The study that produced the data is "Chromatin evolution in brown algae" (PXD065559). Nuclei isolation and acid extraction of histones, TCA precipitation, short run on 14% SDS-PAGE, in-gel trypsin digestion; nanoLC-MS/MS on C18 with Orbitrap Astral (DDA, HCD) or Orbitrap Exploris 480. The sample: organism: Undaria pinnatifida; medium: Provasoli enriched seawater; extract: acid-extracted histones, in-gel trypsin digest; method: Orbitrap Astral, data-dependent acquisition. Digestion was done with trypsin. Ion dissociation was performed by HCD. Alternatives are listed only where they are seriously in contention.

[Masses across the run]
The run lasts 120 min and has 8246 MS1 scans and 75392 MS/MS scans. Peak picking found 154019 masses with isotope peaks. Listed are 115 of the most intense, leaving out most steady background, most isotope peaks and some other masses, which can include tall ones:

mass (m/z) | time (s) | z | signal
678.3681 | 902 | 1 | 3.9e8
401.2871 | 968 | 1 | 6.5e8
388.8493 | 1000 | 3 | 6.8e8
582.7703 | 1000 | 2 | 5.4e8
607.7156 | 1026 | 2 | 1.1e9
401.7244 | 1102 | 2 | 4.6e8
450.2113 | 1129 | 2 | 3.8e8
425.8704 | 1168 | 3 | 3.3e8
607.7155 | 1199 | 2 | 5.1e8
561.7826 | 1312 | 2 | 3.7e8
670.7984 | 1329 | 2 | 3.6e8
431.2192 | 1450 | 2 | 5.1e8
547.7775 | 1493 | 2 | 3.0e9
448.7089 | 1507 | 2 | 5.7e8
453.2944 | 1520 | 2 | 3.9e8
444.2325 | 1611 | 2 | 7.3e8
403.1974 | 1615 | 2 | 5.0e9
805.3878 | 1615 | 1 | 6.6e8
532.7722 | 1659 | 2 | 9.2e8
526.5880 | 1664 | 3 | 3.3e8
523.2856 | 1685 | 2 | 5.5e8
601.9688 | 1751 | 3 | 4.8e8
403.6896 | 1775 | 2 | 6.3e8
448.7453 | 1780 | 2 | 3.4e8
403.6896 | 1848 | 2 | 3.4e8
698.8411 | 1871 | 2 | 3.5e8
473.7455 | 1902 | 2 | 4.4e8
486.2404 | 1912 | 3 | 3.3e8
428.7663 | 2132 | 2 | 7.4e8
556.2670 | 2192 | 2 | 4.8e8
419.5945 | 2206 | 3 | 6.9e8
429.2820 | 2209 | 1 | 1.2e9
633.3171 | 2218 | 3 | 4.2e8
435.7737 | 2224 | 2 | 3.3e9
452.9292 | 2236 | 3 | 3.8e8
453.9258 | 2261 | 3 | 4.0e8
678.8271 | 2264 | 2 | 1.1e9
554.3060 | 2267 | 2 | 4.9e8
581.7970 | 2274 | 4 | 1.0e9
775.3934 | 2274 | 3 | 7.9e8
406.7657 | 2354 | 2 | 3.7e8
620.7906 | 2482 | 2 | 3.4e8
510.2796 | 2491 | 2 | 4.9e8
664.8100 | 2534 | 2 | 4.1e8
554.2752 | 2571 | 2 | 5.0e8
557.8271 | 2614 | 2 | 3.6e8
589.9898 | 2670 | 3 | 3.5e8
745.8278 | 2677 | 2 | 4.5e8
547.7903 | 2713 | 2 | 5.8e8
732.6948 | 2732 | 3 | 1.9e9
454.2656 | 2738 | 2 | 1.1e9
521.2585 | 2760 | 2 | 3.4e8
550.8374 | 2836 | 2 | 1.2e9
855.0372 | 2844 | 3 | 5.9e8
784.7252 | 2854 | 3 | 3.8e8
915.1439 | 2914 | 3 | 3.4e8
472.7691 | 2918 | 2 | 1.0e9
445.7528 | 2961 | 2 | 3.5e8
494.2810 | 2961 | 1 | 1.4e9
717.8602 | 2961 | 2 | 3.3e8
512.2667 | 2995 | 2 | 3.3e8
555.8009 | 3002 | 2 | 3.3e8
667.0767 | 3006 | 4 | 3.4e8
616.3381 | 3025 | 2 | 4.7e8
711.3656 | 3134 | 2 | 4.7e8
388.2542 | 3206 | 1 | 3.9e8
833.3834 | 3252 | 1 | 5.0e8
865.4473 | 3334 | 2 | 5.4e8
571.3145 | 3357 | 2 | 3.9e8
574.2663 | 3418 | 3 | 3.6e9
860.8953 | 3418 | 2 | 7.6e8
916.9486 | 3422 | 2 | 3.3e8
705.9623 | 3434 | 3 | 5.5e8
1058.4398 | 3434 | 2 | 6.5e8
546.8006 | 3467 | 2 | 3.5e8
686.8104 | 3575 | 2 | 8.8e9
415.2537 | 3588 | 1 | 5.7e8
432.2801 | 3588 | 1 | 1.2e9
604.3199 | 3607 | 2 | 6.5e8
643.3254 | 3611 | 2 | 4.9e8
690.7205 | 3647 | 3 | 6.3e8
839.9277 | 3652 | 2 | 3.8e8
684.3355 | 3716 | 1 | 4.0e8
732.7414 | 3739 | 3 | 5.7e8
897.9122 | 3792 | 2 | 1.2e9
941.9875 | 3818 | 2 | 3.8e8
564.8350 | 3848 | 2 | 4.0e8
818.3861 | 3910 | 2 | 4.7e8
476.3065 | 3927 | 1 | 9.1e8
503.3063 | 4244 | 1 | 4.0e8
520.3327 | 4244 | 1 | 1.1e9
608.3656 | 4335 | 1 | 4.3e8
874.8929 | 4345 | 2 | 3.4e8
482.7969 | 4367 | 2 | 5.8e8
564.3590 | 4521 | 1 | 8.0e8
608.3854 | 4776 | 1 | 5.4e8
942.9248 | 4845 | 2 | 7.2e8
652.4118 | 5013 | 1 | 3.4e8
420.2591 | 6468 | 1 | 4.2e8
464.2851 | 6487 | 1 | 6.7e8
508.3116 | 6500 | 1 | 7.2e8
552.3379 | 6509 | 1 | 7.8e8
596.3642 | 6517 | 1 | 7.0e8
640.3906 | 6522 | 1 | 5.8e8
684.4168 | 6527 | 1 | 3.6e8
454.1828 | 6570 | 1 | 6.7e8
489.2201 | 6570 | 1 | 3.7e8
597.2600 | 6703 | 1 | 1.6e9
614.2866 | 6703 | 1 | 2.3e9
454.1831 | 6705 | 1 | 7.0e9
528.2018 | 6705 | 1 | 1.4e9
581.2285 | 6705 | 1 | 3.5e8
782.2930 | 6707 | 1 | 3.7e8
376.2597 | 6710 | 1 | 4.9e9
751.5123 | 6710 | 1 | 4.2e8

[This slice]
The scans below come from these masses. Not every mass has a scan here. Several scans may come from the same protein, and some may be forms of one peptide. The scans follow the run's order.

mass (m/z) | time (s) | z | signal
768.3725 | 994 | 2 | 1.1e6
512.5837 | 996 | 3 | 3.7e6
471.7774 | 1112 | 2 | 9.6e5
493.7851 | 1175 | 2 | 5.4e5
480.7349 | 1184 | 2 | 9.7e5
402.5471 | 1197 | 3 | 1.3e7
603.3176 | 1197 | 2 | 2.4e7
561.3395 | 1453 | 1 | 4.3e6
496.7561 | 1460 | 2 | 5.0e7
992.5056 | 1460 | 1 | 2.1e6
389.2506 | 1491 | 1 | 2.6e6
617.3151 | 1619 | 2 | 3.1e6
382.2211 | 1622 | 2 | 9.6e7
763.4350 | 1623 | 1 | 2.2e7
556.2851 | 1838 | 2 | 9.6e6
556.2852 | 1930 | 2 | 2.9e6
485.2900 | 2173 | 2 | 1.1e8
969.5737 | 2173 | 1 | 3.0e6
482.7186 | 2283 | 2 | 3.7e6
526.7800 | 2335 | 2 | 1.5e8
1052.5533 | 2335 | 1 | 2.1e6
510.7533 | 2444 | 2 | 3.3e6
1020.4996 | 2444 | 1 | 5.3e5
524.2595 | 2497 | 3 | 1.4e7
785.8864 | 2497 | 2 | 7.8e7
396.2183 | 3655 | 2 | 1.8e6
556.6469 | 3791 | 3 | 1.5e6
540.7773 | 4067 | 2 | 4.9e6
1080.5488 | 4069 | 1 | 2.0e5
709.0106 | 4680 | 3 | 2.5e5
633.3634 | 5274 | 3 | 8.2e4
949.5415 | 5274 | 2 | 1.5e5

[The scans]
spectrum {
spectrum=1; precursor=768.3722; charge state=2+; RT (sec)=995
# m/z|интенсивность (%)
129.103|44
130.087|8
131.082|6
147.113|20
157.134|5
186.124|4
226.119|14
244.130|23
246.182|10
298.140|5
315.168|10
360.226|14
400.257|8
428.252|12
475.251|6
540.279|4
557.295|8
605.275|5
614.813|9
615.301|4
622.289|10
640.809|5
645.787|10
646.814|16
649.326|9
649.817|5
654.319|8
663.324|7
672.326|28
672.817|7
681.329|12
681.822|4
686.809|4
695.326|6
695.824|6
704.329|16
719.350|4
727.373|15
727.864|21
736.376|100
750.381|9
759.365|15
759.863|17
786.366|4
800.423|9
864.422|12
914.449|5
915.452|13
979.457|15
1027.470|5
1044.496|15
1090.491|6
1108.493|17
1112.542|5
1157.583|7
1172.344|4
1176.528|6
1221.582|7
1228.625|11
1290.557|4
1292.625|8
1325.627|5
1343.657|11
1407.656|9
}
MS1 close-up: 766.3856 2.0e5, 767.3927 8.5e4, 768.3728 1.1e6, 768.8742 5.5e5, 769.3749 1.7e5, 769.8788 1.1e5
Best hit: KDALEDNKM[Oxidation]DNVK
Est. probability: 99%
Assignments:
m/z 147.113: y1
m/z 246.182: y2
m/z 360.226: y3
m/z 475.251: y4
m/z 622.289: y5
m/z 750.381: y6
m/z 864.422: y7
m/z 979.457: y8
m/z 1108.493: y9
m/z 1221.582: y10
m/z 1292.625: y11
m/z 646.814: y11(2+)
m/z 1407.656: y12
m/z 704.329: y12(2+)
m/z 244.130: b2
m/z 315.168: b3
m/z 428.252: b4
m/z 557.295: b5
m/z 672.326: b6
m/z 786.366: b7
m/z 1176.528: b10
m/z 1290.557: b11
m/z 645.787: b11(2+)
m/z 695.326: b12(2+)
m/z 129.103: y1-H2O
m/z 130.087: y1-NH3
m/z 915.452: y8-CH4SO
m/z 1044.496: y9-CH4SO
m/z 1090.491: y9-H2O
m/z 1157.583: y10-CH4SO
m/z 1228.625: y11-CH4SO
m/z 614.813: y11-CH4SO(2+)
m/z 1343.657: y12-CH4SO
m/z 226.119: b2-H2O
m/z 298.140: b3-NH3
m/z 654.319: b6-H2O
m/z 686.809: b12-NH3(2+)
m/z 400.257: a4
m/z 736.376: precursor-CH4SO(2+)
m/z 759.365: precursor-H2O(2+)
m/z 759.863: precursor-NH3(2+)
m/z 695.824: b12(2+) 13C

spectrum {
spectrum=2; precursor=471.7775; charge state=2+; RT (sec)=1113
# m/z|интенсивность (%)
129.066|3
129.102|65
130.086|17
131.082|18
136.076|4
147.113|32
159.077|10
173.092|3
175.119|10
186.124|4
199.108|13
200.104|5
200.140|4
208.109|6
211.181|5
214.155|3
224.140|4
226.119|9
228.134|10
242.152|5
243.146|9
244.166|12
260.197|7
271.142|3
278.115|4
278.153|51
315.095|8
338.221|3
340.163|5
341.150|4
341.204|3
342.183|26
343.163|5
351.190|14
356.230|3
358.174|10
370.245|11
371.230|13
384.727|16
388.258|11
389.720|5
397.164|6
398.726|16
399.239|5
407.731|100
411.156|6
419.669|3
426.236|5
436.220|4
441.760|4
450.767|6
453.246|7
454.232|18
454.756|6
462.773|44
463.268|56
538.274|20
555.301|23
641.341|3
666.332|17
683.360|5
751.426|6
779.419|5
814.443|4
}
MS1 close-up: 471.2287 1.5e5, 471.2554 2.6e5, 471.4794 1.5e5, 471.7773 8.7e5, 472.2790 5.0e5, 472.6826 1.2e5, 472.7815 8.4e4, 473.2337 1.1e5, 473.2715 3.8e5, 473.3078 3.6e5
Best hit: [Formyl]-RRVDQLK
Est. probability: 85%
Assignments:
m/z 147.113: y1
m/z 260.197: y2
m/z 388.258: y3
m/z 341.204: b2
m/z 555.301: b4
m/z 278.153: b4(2+)
m/z 683.360: b5
m/z 342.183: b5(2+)
m/z 398.726: b6(2+)
m/z 129.102: y1-H2O
m/z 130.086: y1-NH3
m/z 370.245: y3-H2O
m/z 371.230: y3-NH3
m/z 538.274: b4-NH3
m/z 666.332: b5-NH3
m/z 779.419: b6-NH3
m/z 389.720: b6-H2O(2+)
m/z 462.773: precursor-H2O(2+)
m/z 463.268: precursor-NH3(2+)
m/z 214.155: int QL-CO
m/z 242.152: int QL
m/z 343.163: int VDQ

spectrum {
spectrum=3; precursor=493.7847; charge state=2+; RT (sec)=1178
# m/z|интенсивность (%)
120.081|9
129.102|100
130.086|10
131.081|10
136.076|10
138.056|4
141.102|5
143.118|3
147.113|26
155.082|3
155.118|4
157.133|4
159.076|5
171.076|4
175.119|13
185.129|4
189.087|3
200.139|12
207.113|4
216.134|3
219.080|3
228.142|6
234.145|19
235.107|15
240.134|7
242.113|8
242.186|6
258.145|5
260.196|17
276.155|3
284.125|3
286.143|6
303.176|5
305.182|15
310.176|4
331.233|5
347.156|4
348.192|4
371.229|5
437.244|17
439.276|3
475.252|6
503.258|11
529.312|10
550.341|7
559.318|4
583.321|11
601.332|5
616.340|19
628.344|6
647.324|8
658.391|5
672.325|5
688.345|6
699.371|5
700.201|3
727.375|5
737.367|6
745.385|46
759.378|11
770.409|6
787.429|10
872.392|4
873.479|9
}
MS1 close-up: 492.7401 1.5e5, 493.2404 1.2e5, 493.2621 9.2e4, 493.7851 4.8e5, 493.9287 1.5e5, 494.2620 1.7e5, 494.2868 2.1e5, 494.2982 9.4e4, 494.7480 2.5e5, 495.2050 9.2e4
Best hit: IKELAEGAR
Est. probability: 99%
Assignments:
m/z 175.119: y1
m/z 303.176: y3
m/z 503.258: y5
m/z 616.340: y6
m/z 745.385: y7
m/z 873.479: y8
m/z 437.244: y8(2+)
m/z 242.186: b2
m/z 371.229: b3
m/z 727.375: y7-H2O
m/z 234.145: b4-NH3(2+)

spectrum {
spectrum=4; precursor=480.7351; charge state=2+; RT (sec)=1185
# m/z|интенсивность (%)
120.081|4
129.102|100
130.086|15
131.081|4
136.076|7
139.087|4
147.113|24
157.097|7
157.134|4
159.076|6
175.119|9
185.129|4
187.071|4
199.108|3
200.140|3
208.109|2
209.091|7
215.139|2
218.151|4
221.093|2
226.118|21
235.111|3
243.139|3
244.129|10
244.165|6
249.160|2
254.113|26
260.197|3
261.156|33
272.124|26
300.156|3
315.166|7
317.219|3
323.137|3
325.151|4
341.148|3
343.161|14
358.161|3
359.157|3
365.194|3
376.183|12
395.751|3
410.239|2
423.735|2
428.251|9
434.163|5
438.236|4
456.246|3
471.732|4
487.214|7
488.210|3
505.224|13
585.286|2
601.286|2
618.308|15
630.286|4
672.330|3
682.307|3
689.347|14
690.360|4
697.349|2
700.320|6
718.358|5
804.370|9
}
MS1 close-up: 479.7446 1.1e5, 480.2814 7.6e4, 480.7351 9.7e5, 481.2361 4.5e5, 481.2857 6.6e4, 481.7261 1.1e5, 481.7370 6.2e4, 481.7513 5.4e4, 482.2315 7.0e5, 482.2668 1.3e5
Best hit: [Formyl]-KDALEDNK
Est. probability: 90%
Assignments:
m/z 147.113: y1
m/z 261.156: y2
m/z 376.183: y3
m/z 505.224: y4
m/z 618.308: y5
m/z 689.347: y6
m/z 804.370: y7
m/z 157.097: b1
m/z 272.124: b2
m/z 343.161: b3
m/z 456.246: b4
m/z 585.286: b5
m/z 700.320: b6
m/z 130.086: y1-NH3
m/z 359.157: y3-NH3
m/z 487.214: y4-H2O
m/z 601.286: y5-NH3
m/z 254.113: b2-H2O
m/z 325.151: b3-H2O
m/z 438.236: b4-H2O
m/z 682.307: b6-H2O
m/z 129.102: a1
m/z 244.129: a2
m/z 315.166: a3
m/z 428.251: a4
m/z 471.732: precursor-H2O(2+)
m/z 157.134: int AL-CO
m/z 159.076: int DA-CO
m/z 185.129: int AL
m/z 187.071: int DA
m/z 300.156: int DAL
m/z 358.161: int LED

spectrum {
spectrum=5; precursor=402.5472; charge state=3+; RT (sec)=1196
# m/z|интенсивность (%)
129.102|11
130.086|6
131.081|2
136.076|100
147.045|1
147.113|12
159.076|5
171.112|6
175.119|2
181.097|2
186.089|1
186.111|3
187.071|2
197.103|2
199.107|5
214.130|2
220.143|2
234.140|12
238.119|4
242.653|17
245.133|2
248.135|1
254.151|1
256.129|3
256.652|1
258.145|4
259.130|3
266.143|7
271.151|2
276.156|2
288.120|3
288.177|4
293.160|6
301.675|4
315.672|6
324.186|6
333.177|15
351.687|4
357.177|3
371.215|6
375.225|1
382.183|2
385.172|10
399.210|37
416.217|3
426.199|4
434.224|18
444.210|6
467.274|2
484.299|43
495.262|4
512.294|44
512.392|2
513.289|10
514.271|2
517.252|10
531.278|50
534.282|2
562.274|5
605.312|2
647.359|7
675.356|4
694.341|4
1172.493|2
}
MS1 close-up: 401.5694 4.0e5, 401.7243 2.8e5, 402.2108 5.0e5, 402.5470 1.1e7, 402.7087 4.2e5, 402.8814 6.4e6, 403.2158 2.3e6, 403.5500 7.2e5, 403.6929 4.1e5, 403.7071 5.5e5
Best hit: GRGQIYPTGEK
Est. probability: 99%
Assignments:
m/z 147.113: y1
m/z 276.156: y2
m/z 333.177: y3
m/z 434.224: y4
m/z 531.278: y5
m/z 266.143: y5(2+)
m/z 694.341: y6
m/z 214.130: b2
m/z 271.151: b3
m/z 399.210: b4
m/z 512.294: b5
m/z 256.652: b5(2+)
m/z 675.356: b6
m/z 129.102: y1-H2O
m/z 130.086: y1-NH3
m/z 258.145: y2-H2O
m/z 259.130: y2-NH3
m/z 416.217: y4-H2O
m/z 197.103: b2-NH3
m/z 382.183: b4-NH3
m/z 495.262: b5-NH3
m/z 248.135: b5-NH3(2+)
m/z 371.215: a4
m/z 484.299: a5
m/z 647.359: a6
m/z 131.081: int TG-CO
m/z 159.076: int TG
m/z 171.112: int PT-CO
m/z 181.097: int PT-H2O
m/z 186.089: int GQ
m/z 187.071: int GE
m/z 199.107: int PT
m/z 238.119: int PTG-H2O
m/z 256.129: int PTG
m/z 288.120: int TGE
m/z 385.172: int PTGE
m/z 136.076: imm Y

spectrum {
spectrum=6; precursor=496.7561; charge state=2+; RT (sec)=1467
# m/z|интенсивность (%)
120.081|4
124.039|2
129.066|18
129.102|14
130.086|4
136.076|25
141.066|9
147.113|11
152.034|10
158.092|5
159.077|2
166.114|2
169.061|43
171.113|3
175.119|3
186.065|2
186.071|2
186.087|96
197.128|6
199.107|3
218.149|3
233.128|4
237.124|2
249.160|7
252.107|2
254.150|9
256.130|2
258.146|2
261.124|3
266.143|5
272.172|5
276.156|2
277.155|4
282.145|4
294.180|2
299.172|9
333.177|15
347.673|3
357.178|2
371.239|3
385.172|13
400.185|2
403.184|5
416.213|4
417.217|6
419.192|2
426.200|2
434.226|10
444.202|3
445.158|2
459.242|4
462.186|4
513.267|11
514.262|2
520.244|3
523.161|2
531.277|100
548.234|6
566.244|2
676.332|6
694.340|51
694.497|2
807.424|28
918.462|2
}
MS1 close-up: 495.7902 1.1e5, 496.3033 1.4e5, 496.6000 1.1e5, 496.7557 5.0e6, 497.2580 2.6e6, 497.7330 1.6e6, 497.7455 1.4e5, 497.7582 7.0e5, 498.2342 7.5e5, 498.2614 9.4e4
Against scan 5, this peptide measures about 213.12 Da lighter. Shared peaks include scan 5's y1, y2, y3, y4, y5, y5(2+) and y6. Shifted by that mass: that scan's b4 to 186.087 (b2 here), b5 to 299.172 (b3 here).
Best hit: GQIYPTGEK
Est. probability: 99%
Assignments:
m/z 147.113: y1
m/z 276.156: y2
m/z 333.177: y3
m/z 434.226: y4
m/z 531.277: y5
m/z 266.143: y5(2+)
m/z 694.340: y6
m/z 347.673: y6(2+)
m/z 807.424: y7
m/z 186.087: b2
m/z 299.172: b3
m/z 129.102: y1-H2O
m/z 130.086: y1-NH3
m/z 258.146: y2-H2O
m/z 416.213: y4-H2O
m/z 513.267: y5-H2O
m/z 676.332: y6-H2O
m/z 918.462: y8-NH3
m/z 459.242: y8-H2O(2+)
m/z 169.061: b2-NH3
m/z 282.145: b3-NH3
m/z 158.092: a2
m/z 141.066: int TG-H2O
m/z 159.077: int TG
m/z 171.113: int PT-CO
m/z 199.107: int PT
m/z 233.128: int YP-CO
m/z 249.160: int IY-CO
m/z 256.130: int PTG
m/z 261.124: int YP
m/z 277.155: int IY
m/z 385.172: int PTGE
m/z 419.192: int YPTG
m/z 136.076: imm Y

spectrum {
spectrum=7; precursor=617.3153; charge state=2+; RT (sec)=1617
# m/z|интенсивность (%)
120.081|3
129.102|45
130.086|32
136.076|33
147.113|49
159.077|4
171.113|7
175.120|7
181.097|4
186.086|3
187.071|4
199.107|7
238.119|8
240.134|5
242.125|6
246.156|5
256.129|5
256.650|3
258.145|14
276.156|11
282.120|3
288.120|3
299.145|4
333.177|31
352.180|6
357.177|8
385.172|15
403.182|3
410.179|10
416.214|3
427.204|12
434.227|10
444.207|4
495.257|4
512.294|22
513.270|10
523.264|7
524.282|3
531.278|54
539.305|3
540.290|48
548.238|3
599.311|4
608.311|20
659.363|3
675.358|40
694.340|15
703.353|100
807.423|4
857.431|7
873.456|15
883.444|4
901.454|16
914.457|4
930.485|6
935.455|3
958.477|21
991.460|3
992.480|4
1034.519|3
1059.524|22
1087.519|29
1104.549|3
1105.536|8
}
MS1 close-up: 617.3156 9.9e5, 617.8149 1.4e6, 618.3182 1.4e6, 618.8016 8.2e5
Relative to scan 5, the neutral mass is about 28.00 Da heavier. Recurring here: that scan's y1, y2, y3, y4, y5 and y6. Moved by the same mass: that scan's b2 to 242.125, b3 to 299.145, b4 to 427.204, b5 to 540.290, b6 to 703.353.
Best hit: [Formyl]-GRGQIYPTGEK
Est. probability: 85%
Assignments:
m/z 147.113: y1
m/z 276.156: y2
m/z 333.177: y3
m/z 434.227: y4
m/z 531.278: y5
m/z 694.340: y6
m/z 807.423: y7
m/z 242.125: b2
m/z 299.145: b3
m/z 427.204: b4
m/z 540.290: b5
m/z 703.353: b6
m/z 352.180: b6(2+)
m/z 901.454: b8
m/z 958.477: b9
m/z 1087.519: b10
m/z 129.102: y1-H2O
m/z 130.086: y1-NH3
m/z 258.145: y2-H2O
m/z 416.214: y4-H2O
m/z 513.270: y5-H2O
m/z 282.120: b3-NH3
m/z 410.179: b4-NH3
m/z 523.264: b5-NH3
m/z 883.444: b8-H2O
m/z 512.294: a5
m/z 675.358: a6
m/z 873.456: a8
m/z 930.485: a9
m/z 1059.524: a10
m/z 608.311: precursor-H2O(2+)
m/z 159.077: int TG
m/z 171.113: int PT-CO
m/z 181.097: int PT-H2O
m/z 186.086: int GQ
m/z 187.071: int GE
m/z 199.107: int PT
m/z 238.119: int PTG-H2O
m/z 256.129: int PTG
m/z 288.120: int TGE
m/z 385.172: int PTGE
m/z 136.076: imm Y

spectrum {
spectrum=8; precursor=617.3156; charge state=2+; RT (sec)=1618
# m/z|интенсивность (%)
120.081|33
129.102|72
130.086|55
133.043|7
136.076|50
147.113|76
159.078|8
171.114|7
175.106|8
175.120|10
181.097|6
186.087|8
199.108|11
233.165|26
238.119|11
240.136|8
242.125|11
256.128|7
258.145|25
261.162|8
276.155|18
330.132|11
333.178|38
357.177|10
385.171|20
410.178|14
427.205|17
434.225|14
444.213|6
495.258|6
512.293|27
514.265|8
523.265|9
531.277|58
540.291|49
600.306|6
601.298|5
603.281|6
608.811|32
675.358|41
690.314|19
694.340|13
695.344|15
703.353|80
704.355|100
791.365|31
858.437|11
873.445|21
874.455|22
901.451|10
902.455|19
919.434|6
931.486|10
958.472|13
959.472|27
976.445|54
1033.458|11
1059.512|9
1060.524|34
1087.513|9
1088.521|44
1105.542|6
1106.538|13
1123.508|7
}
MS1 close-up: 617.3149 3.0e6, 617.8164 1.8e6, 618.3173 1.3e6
Same precursor as scan 7 and at about the same time. The peaks in common include that scan's b9, b10, y1, y2, y3, y4, y5 and y6.
Best hit: [Formyl]-GRGQIYPTGEK
Est. probability: 80%
Assignments:
m/z 147.113: y1
m/z 276.155: y2
m/z 333.178: y3
m/z 434.225: y4
m/z 531.277: y5
m/z 694.340: y6
m/z 242.125: b2
m/z 427.205: b4
m/z 540.291: b5
m/z 703.353: b6
m/z 901.451: b8
m/z 958.472: b9
m/z 1087.513: b10
m/z 129.102: y1-H2O
m/z 130.086: y1-NH3
m/z 258.145: y2-H2O
m/z 410.178: b4-NH3
m/z 523.265: b5-NH3
m/z 512.293: a5
m/z 675.358: a6
m/z 159.078: int TG
m/z 171.114: int PT-CO
m/z 181.097: int PT-H2O
m/z 186.087: int GQ
m/z 199.108: int PT
m/z 238.119: int PTG-H2O
m/z 256.128: int PTG
m/z 385.171: int PTGE
m/z 136.076: imm Y

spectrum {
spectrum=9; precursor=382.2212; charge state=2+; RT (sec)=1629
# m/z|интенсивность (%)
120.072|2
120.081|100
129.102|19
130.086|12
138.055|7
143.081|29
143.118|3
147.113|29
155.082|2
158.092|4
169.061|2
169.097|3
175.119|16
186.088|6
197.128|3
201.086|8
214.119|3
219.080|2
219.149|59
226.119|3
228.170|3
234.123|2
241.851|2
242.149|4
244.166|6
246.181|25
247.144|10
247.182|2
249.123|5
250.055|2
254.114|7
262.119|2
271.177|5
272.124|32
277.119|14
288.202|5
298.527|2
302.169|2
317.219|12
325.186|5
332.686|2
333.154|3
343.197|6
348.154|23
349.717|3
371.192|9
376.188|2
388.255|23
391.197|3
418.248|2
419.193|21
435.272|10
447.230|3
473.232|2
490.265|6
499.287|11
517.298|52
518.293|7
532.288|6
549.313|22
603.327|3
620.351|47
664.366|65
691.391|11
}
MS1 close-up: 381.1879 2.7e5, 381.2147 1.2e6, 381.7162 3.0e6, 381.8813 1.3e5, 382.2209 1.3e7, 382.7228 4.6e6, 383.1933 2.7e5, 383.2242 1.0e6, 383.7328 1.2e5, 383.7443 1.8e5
Best hit: VFEAAVK
Est. probability: 99%
Assignments:
m/z 147.113: y1
m/z 246.181: y2
m/z 317.219: y3
m/z 388.255: y4
m/z 517.298: y5
m/z 664.366: y6
m/z 332.686: y6(2+)
m/z 247.144: b2
m/z 376.188: b3
m/z 129.102: y1-H2O
m/z 130.086: y1-NH3
m/z 228.170: y2-H2O
m/z 499.287: y5-H2O
m/z 219.149: a2
m/z 143.081: int AA
m/z 201.086: int EA
m/z 242.149: int AAV
m/z 249.123: int FE-CO
m/z 254.114: int EAA-H2O
m/z 272.124: int EAA
m/z 277.119: int FE
m/z 348.154: int FEA
m/z 371.192: int EAAV
m/z 419.193: int FEAA
m/z 120.081: imm F

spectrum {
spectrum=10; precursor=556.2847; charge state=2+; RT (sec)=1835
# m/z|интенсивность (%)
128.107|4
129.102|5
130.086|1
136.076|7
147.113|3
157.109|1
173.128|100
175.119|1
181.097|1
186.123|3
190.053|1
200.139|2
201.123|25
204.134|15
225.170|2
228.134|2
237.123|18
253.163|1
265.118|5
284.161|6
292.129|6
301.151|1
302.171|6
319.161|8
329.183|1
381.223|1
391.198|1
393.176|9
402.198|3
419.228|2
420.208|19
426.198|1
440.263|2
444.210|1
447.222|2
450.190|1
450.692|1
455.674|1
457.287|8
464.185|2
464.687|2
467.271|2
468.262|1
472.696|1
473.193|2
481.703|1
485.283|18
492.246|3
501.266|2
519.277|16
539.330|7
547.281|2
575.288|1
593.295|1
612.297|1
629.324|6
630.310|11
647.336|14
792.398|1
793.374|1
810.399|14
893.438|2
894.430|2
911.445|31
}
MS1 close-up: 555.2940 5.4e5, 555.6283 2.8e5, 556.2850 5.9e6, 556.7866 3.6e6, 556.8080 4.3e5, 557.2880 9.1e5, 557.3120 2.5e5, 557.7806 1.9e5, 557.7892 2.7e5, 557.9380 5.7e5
Best hit: SITYQVTN[Deamidated]GK
Est. probability: 99%
Assignments:
m/z 147.113: y1
m/z 204.134: y2
m/z 319.161: y3
m/z 420.208: y4
m/z 519.277: y5
m/z 647.336: y6
m/z 810.399: y7
m/z 911.445: y8
m/z 201.123: b2
m/z 302.171: b3
m/z 593.295: b5
m/z 129.102: y1-H2O
m/z 130.086: y1-NH3
m/z 186.123: y2-H2O
m/z 301.151: y3-H2O
m/z 402.198: y4-H2O
m/z 501.266: y5-H2O
m/z 629.324: y6-H2O
m/z 630.310: y6-NH3
m/z 793.374: y7-NH3
m/z 893.438: y8-H2O
m/z 284.161: b3-H2O
m/z 447.222: b4-H2O
m/z 173.128: a2
m/z 547.281: precursor-H2O(2+)
m/z 200.139: int QV-CO
m/z 228.134: int QV
m/z 237.123: int TY-CO
m/z 265.118: int TY
m/z 292.129: int YQ
m/z 329.183: int QVT
m/z 391.198: int YQV
m/z 393.176: int TYQ
m/z 444.210: int QVTN[Deamidated]
m/z 492.246: int TYQV
m/z 136.076: imm Y

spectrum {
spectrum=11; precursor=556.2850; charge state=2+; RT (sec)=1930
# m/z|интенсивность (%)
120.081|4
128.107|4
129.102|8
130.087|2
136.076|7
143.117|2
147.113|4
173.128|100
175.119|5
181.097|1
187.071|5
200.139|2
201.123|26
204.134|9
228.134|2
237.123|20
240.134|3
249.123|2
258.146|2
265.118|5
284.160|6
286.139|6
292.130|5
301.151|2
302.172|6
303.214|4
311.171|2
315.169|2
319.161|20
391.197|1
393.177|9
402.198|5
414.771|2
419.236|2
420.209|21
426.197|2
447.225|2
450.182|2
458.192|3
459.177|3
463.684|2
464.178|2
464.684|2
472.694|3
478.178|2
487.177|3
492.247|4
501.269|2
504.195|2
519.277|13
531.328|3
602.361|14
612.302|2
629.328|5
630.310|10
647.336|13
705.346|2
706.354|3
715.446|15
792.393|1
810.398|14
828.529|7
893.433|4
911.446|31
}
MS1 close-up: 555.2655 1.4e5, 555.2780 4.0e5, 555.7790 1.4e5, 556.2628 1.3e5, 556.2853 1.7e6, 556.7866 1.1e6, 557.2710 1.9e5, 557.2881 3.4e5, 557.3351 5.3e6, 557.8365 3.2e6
The same precursor as scan 10, but 2 min later. Shared peaks include scan 10's y1, y2, y3, y4, y5, y6, y7 and y8.
Best hit: SITYQVTN[Deamidated]GK
Est. probability: 99%
Assignments:
m/z 147.113: y1
m/z 204.134: y2
m/z 319.161: y3
m/z 420.209: y4
m/z 519.277: y5
m/z 647.336: y6
m/z 810.398: y7
m/z 911.446: y8
m/z 201.123: b2
m/z 302.172: b3
m/z 129.102: y1-H2O
m/z 130.087: y1-NH3
m/z 301.151: y3-H2O
m/z 402.198: y4-H2O
m/z 501.269: y5-H2O
m/z 629.328: y6-H2O
m/z 630.310: y6-NH3
m/z 315.169: y6-H2O(2+)
m/z 792.393: y7-H2O
m/z 893.433: y8-H2O
m/z 284.160: b3-H2O
m/z 447.225: b4-H2O
m/z 173.128: a2
m/z 200.139: int QV-CO
m/z 228.134: int QV
m/z 237.123: int TY-CO
m/z 265.118: int TY
m/z 292.130: int YQ
m/z 391.197: int YQV
m/z 393.177: int TYQ
m/z 492.247: int TYQV
m/z 136.076: imm Y

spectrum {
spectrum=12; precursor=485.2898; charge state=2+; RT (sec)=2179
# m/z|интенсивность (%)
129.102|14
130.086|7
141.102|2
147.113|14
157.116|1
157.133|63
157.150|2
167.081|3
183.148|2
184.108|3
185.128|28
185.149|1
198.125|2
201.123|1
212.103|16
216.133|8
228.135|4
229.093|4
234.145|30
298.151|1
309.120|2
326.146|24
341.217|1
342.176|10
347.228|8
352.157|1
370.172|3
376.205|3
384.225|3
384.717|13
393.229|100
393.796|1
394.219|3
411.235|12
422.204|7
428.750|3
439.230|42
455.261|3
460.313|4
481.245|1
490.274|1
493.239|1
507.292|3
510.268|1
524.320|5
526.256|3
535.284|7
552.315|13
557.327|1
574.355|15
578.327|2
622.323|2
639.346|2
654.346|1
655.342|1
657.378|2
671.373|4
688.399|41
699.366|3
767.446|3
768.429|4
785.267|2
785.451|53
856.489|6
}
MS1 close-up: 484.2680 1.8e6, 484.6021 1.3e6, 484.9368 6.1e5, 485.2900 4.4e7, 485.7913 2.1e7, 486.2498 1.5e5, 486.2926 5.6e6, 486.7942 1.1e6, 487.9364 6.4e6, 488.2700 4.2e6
Best hit: LAPNNLISK
Est. probability: 99%
Assignments:
m/z 147.113: y1
m/z 234.145: y2
m/z 347.228: y3
m/z 460.313: y4
m/z 574.355: y5
m/z 688.399: y6
m/z 785.451: y7
m/z 393.229: y7(2+)
m/z 856.489: y8
m/z 428.750: y8(2+)
m/z 185.128: b2
m/z 510.268: b5
m/z 129.102: y1-H2O
m/z 130.086: y1-NH3
m/z 216.133: y2-H2O
m/z 557.327: y5-NH3
m/z 671.373: y6-NH3
m/z 767.446: y7-H2O
m/z 768.429: y7-NH3
m/z 384.225: y7-H2O(2+)
m/z 384.717: y7-NH3(2+)
m/z 493.239: b5-NH3
m/z 157.133: a2
m/z 184.108: int PN-CO
m/z 201.123: int IS
m/z 212.103: int PN
m/z 228.135: int NL
m/z 229.093: int NN
m/z 326.146: int PNN
m/z 341.217: int NLI
m/z 342.176: int NNL
m/z 439.230: int PNNL
m/z 455.261: int NNLI
m/z 552.315: int PNNLI
m/z 639.346: int PNNLIS

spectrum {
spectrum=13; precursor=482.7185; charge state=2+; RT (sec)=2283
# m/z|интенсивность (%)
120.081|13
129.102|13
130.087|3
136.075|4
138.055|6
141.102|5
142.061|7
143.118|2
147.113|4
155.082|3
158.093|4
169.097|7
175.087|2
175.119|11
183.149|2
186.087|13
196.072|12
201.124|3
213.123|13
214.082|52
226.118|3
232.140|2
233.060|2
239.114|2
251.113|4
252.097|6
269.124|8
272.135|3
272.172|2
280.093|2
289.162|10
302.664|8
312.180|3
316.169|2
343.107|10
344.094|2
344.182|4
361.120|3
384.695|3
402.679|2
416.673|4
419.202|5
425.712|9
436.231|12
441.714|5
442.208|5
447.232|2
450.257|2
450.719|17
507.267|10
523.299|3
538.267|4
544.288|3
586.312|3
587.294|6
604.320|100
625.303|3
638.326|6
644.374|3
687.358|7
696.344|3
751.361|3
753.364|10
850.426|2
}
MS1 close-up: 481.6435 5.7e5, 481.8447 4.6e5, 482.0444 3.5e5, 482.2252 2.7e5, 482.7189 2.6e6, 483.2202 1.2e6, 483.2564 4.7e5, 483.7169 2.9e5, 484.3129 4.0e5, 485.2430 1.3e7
Best hit: [Formyl]-NAM[Oxidation]PAFGGR
Est. probability: 80%
Assignments:
m/z 175.119: y1
m/z 232.140: y2
m/z 289.162: y3
m/z 436.231: y4
m/z 507.267: y5
m/z 604.320: y6
m/z 302.664: y6(2+)
m/z 751.361: y7
m/z 214.082: b2
m/z 361.120: b3
m/z 158.093: y1-NH3
m/z 272.135: y3-NH3
m/z 419.202: y4-NH3
m/z 587.294: y6-NH3
m/z 687.358: y7-CH4SO
m/z 196.072: b2-H2O
m/z 343.107: b3-H2O
m/z 344.094: b3-NH3
m/z 186.087: a2
m/z 450.719: precursor-CH4SO(2+)
m/z 141.102: int PA-CO
m/z 169.097: int PA
m/z 120.081: imm F

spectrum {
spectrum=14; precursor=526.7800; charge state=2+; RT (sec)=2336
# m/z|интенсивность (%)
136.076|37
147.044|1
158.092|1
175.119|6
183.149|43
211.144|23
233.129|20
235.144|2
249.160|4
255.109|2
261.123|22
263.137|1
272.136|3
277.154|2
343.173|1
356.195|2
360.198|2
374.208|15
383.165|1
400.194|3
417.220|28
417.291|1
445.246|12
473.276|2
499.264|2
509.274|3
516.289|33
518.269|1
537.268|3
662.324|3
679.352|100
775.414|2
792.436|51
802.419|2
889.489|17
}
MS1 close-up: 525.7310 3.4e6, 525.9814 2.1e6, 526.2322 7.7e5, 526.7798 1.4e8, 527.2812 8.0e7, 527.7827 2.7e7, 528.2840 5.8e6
Best hit: YPIYVGANR
Est. probability: 99%
Assignments:
m/z 175.119: y1
m/z 360.198: y3
m/z 417.220: y4
m/z 516.289: y5
m/z 679.352: y6
m/z 792.436: y7
m/z 889.489: y8
m/z 445.246: y8(2+)
m/z 261.123: b2
m/z 374.208: b3
m/z 537.268: b4
m/z 158.092: y1-NH3
m/z 272.136: y2-NH3
m/z 343.173: y3-NH3
m/z 400.194: y4-NH3
m/z 499.264: y5-NH3
m/z 662.324: y6-NH3
m/z 775.414: y7-NH3
m/z 356.195: b3-H2O
m/z 233.129: a2
m/z 509.274: a4
m/z 518.269: precursor-NH3(2+)
m/z 183.149: int PI-CO
m/z 211.144: int PI
m/z 235.144: int YV-CO
m/z 249.160: int IY-CO
m/z 263.137: int YV
m/z 277.154: int IY
m/z 473.276: int PIYV
m/z 136.076: imm Y

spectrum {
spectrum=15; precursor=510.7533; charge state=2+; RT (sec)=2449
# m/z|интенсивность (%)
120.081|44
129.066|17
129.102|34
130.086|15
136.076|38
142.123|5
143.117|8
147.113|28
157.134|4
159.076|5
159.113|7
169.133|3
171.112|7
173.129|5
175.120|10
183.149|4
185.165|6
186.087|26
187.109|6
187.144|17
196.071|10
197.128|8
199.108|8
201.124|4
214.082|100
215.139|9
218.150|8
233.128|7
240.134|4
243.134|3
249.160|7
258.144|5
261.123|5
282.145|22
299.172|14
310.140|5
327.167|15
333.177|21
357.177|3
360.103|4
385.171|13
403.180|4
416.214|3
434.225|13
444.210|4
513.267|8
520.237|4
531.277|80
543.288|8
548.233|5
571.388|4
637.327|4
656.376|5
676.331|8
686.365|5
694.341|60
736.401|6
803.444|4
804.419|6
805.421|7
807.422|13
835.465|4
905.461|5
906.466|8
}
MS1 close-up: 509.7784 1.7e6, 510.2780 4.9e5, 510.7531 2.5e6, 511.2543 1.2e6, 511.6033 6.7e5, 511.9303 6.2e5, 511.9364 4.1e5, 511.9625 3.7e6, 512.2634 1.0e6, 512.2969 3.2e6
Compared with scan 6, the neutral mass is about 27.99 Da heavier. Recurring here: scan 6's y1, y3, y4, y5, y6 and y7. Shifted by that mass: that scan's b2 to 214.082, b3 to 327.167.
Best hit: [Formyl]-GQIYPTGEK
Est. probability: 85%
Assignments:
m/z 147.113: y1
m/z 333.177: y3
m/z 434.225: y4
m/z 531.277: y5
m/z 694.341: y6
m/z 807.422: y7
m/z 214.082: b2
m/z 327.167: b3
m/z 129.102: y1-H2O
m/z 130.086: y1-NH3
m/z 258.144: y2-H2O
m/z 416.214: y4-H2O
m/z 513.267: y5-H2O
m/z 676.331: y6-H2O
m/z 196.071: b2-H2O
m/z 310.140: b3-NH3
m/z 186.087: a2
m/z 299.172: a3
m/z 159.076: int TG
m/z 171.112: int PT-CO
m/z 199.108: int PT
m/z 233.128: int YP-CO
m/z 261.123: int YP
m/z 385.171: int PTGE
m/z 136.076: imm Y

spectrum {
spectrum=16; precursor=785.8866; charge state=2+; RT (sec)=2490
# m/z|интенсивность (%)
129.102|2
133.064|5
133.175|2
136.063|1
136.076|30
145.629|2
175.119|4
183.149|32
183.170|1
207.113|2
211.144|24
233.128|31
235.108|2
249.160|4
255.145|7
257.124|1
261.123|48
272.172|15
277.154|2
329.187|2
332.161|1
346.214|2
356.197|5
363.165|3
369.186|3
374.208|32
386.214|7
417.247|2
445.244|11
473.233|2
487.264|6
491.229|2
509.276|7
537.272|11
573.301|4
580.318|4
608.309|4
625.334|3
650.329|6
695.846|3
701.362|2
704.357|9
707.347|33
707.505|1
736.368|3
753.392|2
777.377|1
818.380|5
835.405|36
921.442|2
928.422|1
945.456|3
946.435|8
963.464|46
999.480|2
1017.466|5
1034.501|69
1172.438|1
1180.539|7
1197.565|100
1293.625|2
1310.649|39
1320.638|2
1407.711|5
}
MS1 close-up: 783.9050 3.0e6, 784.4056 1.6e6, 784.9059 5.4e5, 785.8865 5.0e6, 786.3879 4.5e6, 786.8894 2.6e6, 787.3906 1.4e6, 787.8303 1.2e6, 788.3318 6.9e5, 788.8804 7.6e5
Best hit: YPIYAQQGYTNPR
Est. probability: 99%
Assignments:
m/z 175.119: y1
m/z 272.172: y2
m/z 386.214: y3
m/z 487.264: y4
m/z 650.329: y5
m/z 707.347: y6
m/z 835.405: y7
m/z 963.464: y8
m/z 1034.501: y9
m/z 1197.565: y10
m/z 1310.649: y11
m/z 1407.711: y12
m/z 704.357: y12(2+)
m/z 261.123: b2
m/z 374.208: b3
m/z 537.272: b4
m/z 608.309: b5
m/z 736.368: b6
m/z 921.442: b8
m/z 255.145: y2-NH3
m/z 369.186: y3-NH3
m/z 818.380: y7-NH3
m/z 945.456: y8-H2O
m/z 946.435: y8-NH3
m/z 473.233: y8-H2O(2+)
m/z 1017.466: y9-NH3
m/z 1180.539: y10-NH3
m/z 1293.625: y11-NH3
m/z 695.846: y12-NH3(2+)
m/z 356.197: b3-H2O
m/z 233.128: a2
m/z 346.214: a3
m/z 509.276: a4
m/z 777.377: precursor-NH3(2+)
m/z 183.149: int PI-CO
m/z 207.113: int YA-CO
m/z 211.144: int PI
m/z 235.108: int YA
m/z 249.160: int IY-CO
m/z 257.124: int QQ
m/z 277.154: int IY
m/z 363.165: int YAQ
m/z 445.244: int PIYA
m/z 491.229: int YAQQ
m/z 573.301: int PIYAQ
m/z 701.362: int PIYAQQ
m/z 136.076: imm Y

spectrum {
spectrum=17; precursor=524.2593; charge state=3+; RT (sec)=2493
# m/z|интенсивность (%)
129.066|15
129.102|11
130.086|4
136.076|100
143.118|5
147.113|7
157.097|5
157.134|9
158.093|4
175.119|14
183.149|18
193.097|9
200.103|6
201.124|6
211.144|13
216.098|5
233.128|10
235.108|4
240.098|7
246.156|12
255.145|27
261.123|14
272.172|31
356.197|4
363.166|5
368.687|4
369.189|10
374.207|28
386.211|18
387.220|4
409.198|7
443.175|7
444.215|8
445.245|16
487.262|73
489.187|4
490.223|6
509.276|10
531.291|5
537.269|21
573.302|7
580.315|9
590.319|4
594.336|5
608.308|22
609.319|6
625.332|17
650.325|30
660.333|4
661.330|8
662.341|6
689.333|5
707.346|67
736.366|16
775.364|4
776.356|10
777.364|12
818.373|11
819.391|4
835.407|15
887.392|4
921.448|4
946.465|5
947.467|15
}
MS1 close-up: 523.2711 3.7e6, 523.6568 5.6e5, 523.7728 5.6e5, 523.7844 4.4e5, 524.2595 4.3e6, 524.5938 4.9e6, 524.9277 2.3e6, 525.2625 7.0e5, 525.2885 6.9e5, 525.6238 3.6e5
The same neutral mass as scan 16, at another charge and at about the same time. Recurring here: scan 16's b8, y1, y2, y3, y4, y5, y6 and y7.
Best hit: YPIYAQQGYTNPR
Est. probability: 98%
Assignments:
m/z 175.119: y1
m/z 272.172: y2
m/z 386.211: y3
m/z 487.262: y4
m/z 650.325: y5
m/z 707.346: y6
m/z 835.407: y7
m/z 261.123: b2
m/z 374.207: b3
m/z 537.269: b4
m/z 608.308: b5
m/z 736.366: b6
m/z 921.448: b8
m/z 158.093: y1-NH3
m/z 255.145: y2-NH3
m/z 369.189: y3-NH3
m/z 689.333: y6-H2O
m/z 818.373: y7-NH3
m/z 409.198: y7-H2O(2+)
m/z 356.197: b3-H2O
m/z 233.128: a2
m/z 509.276: a4
m/z 580.315: a5
m/z 183.149: int PI-CO
m/z 200.103: int AQ
m/z 211.144: int PI
m/z 216.098: int TN
m/z 235.108: int YA
m/z 363.166: int YAQ
m/z 445.245: int PIYA
m/z 573.302: int PIYAQ
m/z 136.076: imm Y

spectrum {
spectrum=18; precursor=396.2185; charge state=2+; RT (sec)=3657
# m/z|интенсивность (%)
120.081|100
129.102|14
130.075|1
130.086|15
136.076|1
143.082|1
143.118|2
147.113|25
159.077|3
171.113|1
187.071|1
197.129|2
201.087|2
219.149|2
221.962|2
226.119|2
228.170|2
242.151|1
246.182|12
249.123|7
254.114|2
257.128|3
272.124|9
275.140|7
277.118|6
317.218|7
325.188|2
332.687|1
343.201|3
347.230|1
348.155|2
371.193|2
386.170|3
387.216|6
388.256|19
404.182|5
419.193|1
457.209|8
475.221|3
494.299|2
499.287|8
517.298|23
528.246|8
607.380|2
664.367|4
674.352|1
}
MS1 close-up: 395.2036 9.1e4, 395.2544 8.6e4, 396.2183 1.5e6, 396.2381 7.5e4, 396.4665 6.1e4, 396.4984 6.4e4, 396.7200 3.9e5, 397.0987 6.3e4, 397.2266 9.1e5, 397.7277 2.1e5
Against scan 9, the neutral mass is about 27.99 Da heavier. Recurring here: scan 9's y1, y2, y3, y4, y5, y6 and y6(2+). Moved by the same mass: scan 9's b2 to 275.140, b3 to 404.182.
Best hit: [Formyl]-VFEAAVK
Est. probability: 80%
Assignments:
m/z 147.113: y1
m/z 246.182: y2
m/z 317.218: y3
m/z 388.256: y4
m/z 517.298: y5
m/z 664.367: y6
m/z 332.687: y6(2+)
m/z 275.140: b2
m/z 404.182: b3
m/z 475.221: b4
m/z 129.102: y1-H2O
m/z 130.086: y1-NH3
m/z 228.170: y2-H2O
m/z 499.287: y5-H2O
m/z 257.128: b2-H2O
m/z 386.170: b3-H2O
m/z 457.209: b4-H2O
m/z 528.246: b5-H2O
m/z 387.216: precursor-H2O(2+)
m/z 143.082: int AA
m/z 143.118: int AV-CO
m/z 171.113: int AV
m/z 201.087: int EA
m/z 242.151: int AAV
m/z 249.123: int FE-CO
m/z 254.114: int EAA-H2O
m/z 272.124: int EAA
m/z 277.118: int FE
m/z 348.155: int FEA
m/z 371.193: int EAAV
m/z 419.193: int FEAA
m/z 120.081: imm F

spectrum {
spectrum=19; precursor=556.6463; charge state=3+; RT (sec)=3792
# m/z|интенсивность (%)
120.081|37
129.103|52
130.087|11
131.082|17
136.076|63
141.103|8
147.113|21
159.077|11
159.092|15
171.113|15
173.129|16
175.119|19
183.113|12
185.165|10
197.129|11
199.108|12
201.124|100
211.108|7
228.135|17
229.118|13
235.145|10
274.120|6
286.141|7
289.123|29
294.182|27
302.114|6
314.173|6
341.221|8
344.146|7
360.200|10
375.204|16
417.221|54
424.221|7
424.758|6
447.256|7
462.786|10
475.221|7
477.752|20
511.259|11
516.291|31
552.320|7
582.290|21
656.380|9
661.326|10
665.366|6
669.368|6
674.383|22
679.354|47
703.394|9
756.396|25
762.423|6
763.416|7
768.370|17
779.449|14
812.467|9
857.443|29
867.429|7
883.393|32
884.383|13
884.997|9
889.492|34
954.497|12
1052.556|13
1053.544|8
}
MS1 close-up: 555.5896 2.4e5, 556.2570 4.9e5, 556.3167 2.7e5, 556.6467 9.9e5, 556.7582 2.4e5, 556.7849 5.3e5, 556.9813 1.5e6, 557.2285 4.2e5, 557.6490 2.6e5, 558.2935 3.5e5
Compared with scan 14, this peptide measures about 615.37 Da heavier. The peaks in common include that scan's y1, y3, y4, y5, y6 and y8.
Best hit: INFLKYPIYVGANR
Est. probability: 99%
Assignments:
m/z 175.119: y1
m/z 360.200: y3
m/z 417.221: y4
m/z 516.291: y5
m/z 679.354: y6
m/z 889.492: y8
m/z 1052.556: y9
m/z 228.135: b2
m/z 375.204: b3
m/z 779.449: b6
m/z 211.108: b2-NH3
m/z 762.423: b6-NH3
m/z 552.320: int FLKY
m/z 120.081: imm F
m/z 136.076: imm Y

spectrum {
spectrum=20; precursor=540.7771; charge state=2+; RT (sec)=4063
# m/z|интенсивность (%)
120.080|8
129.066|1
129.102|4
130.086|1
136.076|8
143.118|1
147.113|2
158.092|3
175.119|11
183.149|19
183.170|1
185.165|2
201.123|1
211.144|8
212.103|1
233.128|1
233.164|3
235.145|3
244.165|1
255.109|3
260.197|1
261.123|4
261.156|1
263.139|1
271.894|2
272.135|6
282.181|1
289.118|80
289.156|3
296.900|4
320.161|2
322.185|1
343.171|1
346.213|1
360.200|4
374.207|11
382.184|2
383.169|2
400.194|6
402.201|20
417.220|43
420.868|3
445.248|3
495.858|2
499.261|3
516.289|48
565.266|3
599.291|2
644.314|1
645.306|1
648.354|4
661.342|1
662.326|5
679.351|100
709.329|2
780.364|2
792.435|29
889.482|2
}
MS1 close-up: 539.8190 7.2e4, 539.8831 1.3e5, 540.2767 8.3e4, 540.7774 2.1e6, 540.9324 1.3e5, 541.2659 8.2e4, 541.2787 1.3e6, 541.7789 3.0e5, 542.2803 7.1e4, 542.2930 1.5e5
Against scan 14, this peptide measures about 27.99 Da heavier. Recurring here: that scan's y1, y3, y4, y5, y6, y7, y8 and y8(2+). Moved by the same mass: that scan's b2 to 289.118, b3 to 402.201, b4 to 565.266.
Best hit: [Formyl]-YPIYVGANR
Est. probability: 90%
Assignments:
m/z 175.119: y1
m/z 360.200: y3
m/z 417.220: y4
m/z 516.289: y5
m/z 679.351: y6
m/z 792.435: y7
m/z 889.482: y8
m/z 445.248: y8(2+)
m/z 289.118: b2
m/z 402.201: b3
m/z 565.266: b4
m/z 158.092: y1-NH3
m/z 272.135: y2-NH3
m/z 343.171: y3-NH3
m/z 400.194: y4-NH3
m/z 499.261: y5-NH3
m/z 662.326: y6-NH3
m/z 261.123: a2
m/z 374.207: a3
m/z 129.066: int GA
m/z 183.149: int PI-CO
m/z 211.144: int PI
m/z 235.145: int YV-CO
m/z 263.139: int YV
m/z 320.161: int YVG
m/z 136.076: imm Y

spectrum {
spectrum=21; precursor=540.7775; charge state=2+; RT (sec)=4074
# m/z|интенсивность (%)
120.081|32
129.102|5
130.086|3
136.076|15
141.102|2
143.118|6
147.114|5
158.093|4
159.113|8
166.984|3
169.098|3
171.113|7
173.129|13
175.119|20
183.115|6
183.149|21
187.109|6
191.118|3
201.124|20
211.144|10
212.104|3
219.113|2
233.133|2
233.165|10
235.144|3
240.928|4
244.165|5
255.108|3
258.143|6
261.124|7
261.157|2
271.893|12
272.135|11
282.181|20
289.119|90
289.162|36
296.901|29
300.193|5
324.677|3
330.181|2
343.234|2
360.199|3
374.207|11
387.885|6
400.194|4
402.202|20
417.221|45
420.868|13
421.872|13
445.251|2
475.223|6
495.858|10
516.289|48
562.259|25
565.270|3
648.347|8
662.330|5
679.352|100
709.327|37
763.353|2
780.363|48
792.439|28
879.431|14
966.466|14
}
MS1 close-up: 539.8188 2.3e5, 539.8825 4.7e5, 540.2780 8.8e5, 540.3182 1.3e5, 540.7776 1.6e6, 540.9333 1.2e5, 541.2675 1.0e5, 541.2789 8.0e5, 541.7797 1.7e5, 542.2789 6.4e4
The same precursor as scan 20 and at about the same time. Recurring here: scan 20's b4, y1, y3, y4, y5, y6, y7 and y8(2+).
Best hit: [Formyl]-YPIYVGANR
Est. probability: 90%
Assignments:
m/z 175.119: y1
m/z 289.162: y2
m/z 360.199: y3
m/z 417.221: y4
m/z 516.289: y5
m/z 679.352: y6
m/z 792.439: y7
m/z 445.251: y8(2+)
m/z 289.119: b2
m/z 402.202: b3
m/z 565.270: b4
m/z 158.093: y1-NH3
m/z 272.135: y2-NH3
m/z 400.194: y4-NH3
m/z 662.330: y6-NH3
m/z 261.124: a2
m/z 374.207: a3
m/z 183.149: int PI-CO
m/z 211.144: int PI
m/z 136.076: imm Y

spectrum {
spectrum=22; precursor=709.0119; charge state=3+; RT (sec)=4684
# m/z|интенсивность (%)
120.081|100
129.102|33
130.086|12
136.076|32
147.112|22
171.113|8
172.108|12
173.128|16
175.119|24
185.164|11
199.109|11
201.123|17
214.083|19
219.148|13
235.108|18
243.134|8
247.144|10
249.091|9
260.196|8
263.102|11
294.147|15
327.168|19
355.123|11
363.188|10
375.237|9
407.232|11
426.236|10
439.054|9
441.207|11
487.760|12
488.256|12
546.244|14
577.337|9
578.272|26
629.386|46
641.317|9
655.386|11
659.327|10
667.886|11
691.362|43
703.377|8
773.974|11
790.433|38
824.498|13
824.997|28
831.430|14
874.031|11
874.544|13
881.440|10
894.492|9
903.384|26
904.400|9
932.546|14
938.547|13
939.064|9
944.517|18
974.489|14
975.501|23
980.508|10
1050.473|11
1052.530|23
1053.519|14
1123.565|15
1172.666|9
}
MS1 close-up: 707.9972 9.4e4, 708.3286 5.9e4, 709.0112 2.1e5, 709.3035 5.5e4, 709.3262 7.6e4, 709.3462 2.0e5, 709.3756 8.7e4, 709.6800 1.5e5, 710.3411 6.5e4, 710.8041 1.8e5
Best hit: LSETDIEDVAN[Deamidated]FVLSQSEK
Est. probability: 90%
Assignments:
m/z 147.112: y1
m/z 363.188: y3
m/z 578.272: y5
m/z 691.362: y6
m/z 790.433: y7
m/z 1052.530: y9
m/z 1123.565: y10
m/z 201.123: b2
m/z 546.244: b5
m/z 659.327: b6
m/z 903.384: b8
m/z 129.102: y1-H2O
m/z 130.086: y1-NH3
m/z 641.317: b6-H2O
m/z 173.128: a2
m/z 120.081: imm F

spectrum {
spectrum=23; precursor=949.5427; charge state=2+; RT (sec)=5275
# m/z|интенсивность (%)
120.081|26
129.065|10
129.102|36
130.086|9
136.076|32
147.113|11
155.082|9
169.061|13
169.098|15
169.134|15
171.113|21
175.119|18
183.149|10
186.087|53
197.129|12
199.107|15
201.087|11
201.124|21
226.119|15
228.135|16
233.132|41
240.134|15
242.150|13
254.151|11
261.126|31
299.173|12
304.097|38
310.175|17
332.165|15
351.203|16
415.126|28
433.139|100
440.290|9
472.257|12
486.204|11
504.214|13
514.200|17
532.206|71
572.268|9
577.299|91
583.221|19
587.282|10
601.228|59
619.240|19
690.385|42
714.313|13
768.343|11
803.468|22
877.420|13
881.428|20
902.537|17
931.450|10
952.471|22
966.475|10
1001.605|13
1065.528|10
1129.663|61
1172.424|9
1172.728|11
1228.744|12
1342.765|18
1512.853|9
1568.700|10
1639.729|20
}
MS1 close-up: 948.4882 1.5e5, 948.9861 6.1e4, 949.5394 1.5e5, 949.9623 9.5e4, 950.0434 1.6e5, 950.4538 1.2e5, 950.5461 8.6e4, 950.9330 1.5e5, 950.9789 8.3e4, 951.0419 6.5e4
Best hit: GQLSGLNVGAVVILPEGFK
Est. probability: 99%
Assignments:
m/z 147.113: y1
m/z 351.203: y3
m/z 577.299: y5
m/z 690.385: y6
m/z 803.468: y7
m/z 902.537: y8
m/z 1001.605: y9
m/z 1129.663: y11
m/z 1342.765: y13
m/z 186.087: b2
m/z 299.173: b3
m/z 129.102: y1-H2O
m/z 130.086: y1-NH3
m/z 169.061: b2-NH3
m/z 228.135: int VGA
m/z 120.081: imm F

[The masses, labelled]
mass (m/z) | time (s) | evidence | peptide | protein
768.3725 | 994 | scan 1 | KDALEDNKM[Oxidation]DNVK | petJ
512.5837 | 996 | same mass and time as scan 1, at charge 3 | KDALEDNKM[Oxidation]DNVK | petJ
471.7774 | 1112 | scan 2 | [Formyl]-RRVDQLK | KRT1 of Homo sapiens (or a close relative), a contaminant
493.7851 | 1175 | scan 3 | IKELAEGAR | rpl18
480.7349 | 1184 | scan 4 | [Formyl]-KDALEDNK | petJ
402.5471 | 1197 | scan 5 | GRGQIYPTGEK | petA
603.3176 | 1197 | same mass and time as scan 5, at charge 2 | GRGQIYPTGEK | petA
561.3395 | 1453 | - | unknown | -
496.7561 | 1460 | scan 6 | GQIYPTGEK | petA
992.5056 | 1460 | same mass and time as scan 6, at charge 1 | GQIYPTGEK | petA
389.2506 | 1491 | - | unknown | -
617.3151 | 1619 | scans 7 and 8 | [Formyl]-GRGQIYPTGEK | petA
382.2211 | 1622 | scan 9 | VFEAAVK | petA
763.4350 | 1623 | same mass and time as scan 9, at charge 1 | VFEAAVK | petA
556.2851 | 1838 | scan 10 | SITYQVTN[Deamidated]GK | petJ
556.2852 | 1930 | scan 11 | SITYQVTN[Deamidated]GK | petJ
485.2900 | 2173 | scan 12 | LAPNNLISK | petA
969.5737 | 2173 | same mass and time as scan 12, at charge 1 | LAPNNLISK | petA
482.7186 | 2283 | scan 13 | [Formyl]-NAM[Oxidation]PAFGGR (uncertain) | petJ, if the peptide is right
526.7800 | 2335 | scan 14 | YPIYVGANR | petA
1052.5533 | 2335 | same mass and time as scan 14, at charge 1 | YPIYVGANR | petA
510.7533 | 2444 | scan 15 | [Formyl]-GQIYPTGEK | petA
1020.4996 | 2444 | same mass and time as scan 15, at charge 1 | [Formyl]-GQIYPTGEK | petA
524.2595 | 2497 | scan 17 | YPIYAQQGYTNPR | petA
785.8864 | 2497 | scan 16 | YPIYAQQGYTNPR | petA
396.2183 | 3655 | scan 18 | [Formyl]-VFEAAVK (uncertain) | petA, if the peptide is right
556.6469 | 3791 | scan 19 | INFLKYPIYVGANR | petA
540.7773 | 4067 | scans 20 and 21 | [Formyl]-YPIYVGANR | petA
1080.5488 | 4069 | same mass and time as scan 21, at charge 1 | [Formyl]-YPIYVGANR | petA
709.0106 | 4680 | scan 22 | LSETDIEDVAN[Deamidated]FVLSQSEK | petJ
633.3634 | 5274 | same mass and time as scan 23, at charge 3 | GQLSGLNVGAVVILPEGFK | petA
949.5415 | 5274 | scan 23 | GQLSGLNVGAVVILPEGFK | petA

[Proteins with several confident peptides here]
- Scans 1, 4, 10, 11 and 22: 4 peptides of Cytochrome c6 (petJ, A0A6B7IJN1, Scytosiphon promiscuus). These scans cover residues 57-79 and 89-107 of its 110 residues. Scan 13 may belong here too.
- Scans 5, 6, 7, 9, 12, 14, 15, 16, 17, 19, 20, 21 and 23: 8 peptides of Cytochrome f (petA, A0A6B7IKI2, Scytosiphon promiscuus). These scans cover residues 32-44, 75-81, 95-122 and 172-196 of its 315 residues. Scans 8 and 18 may belong here too.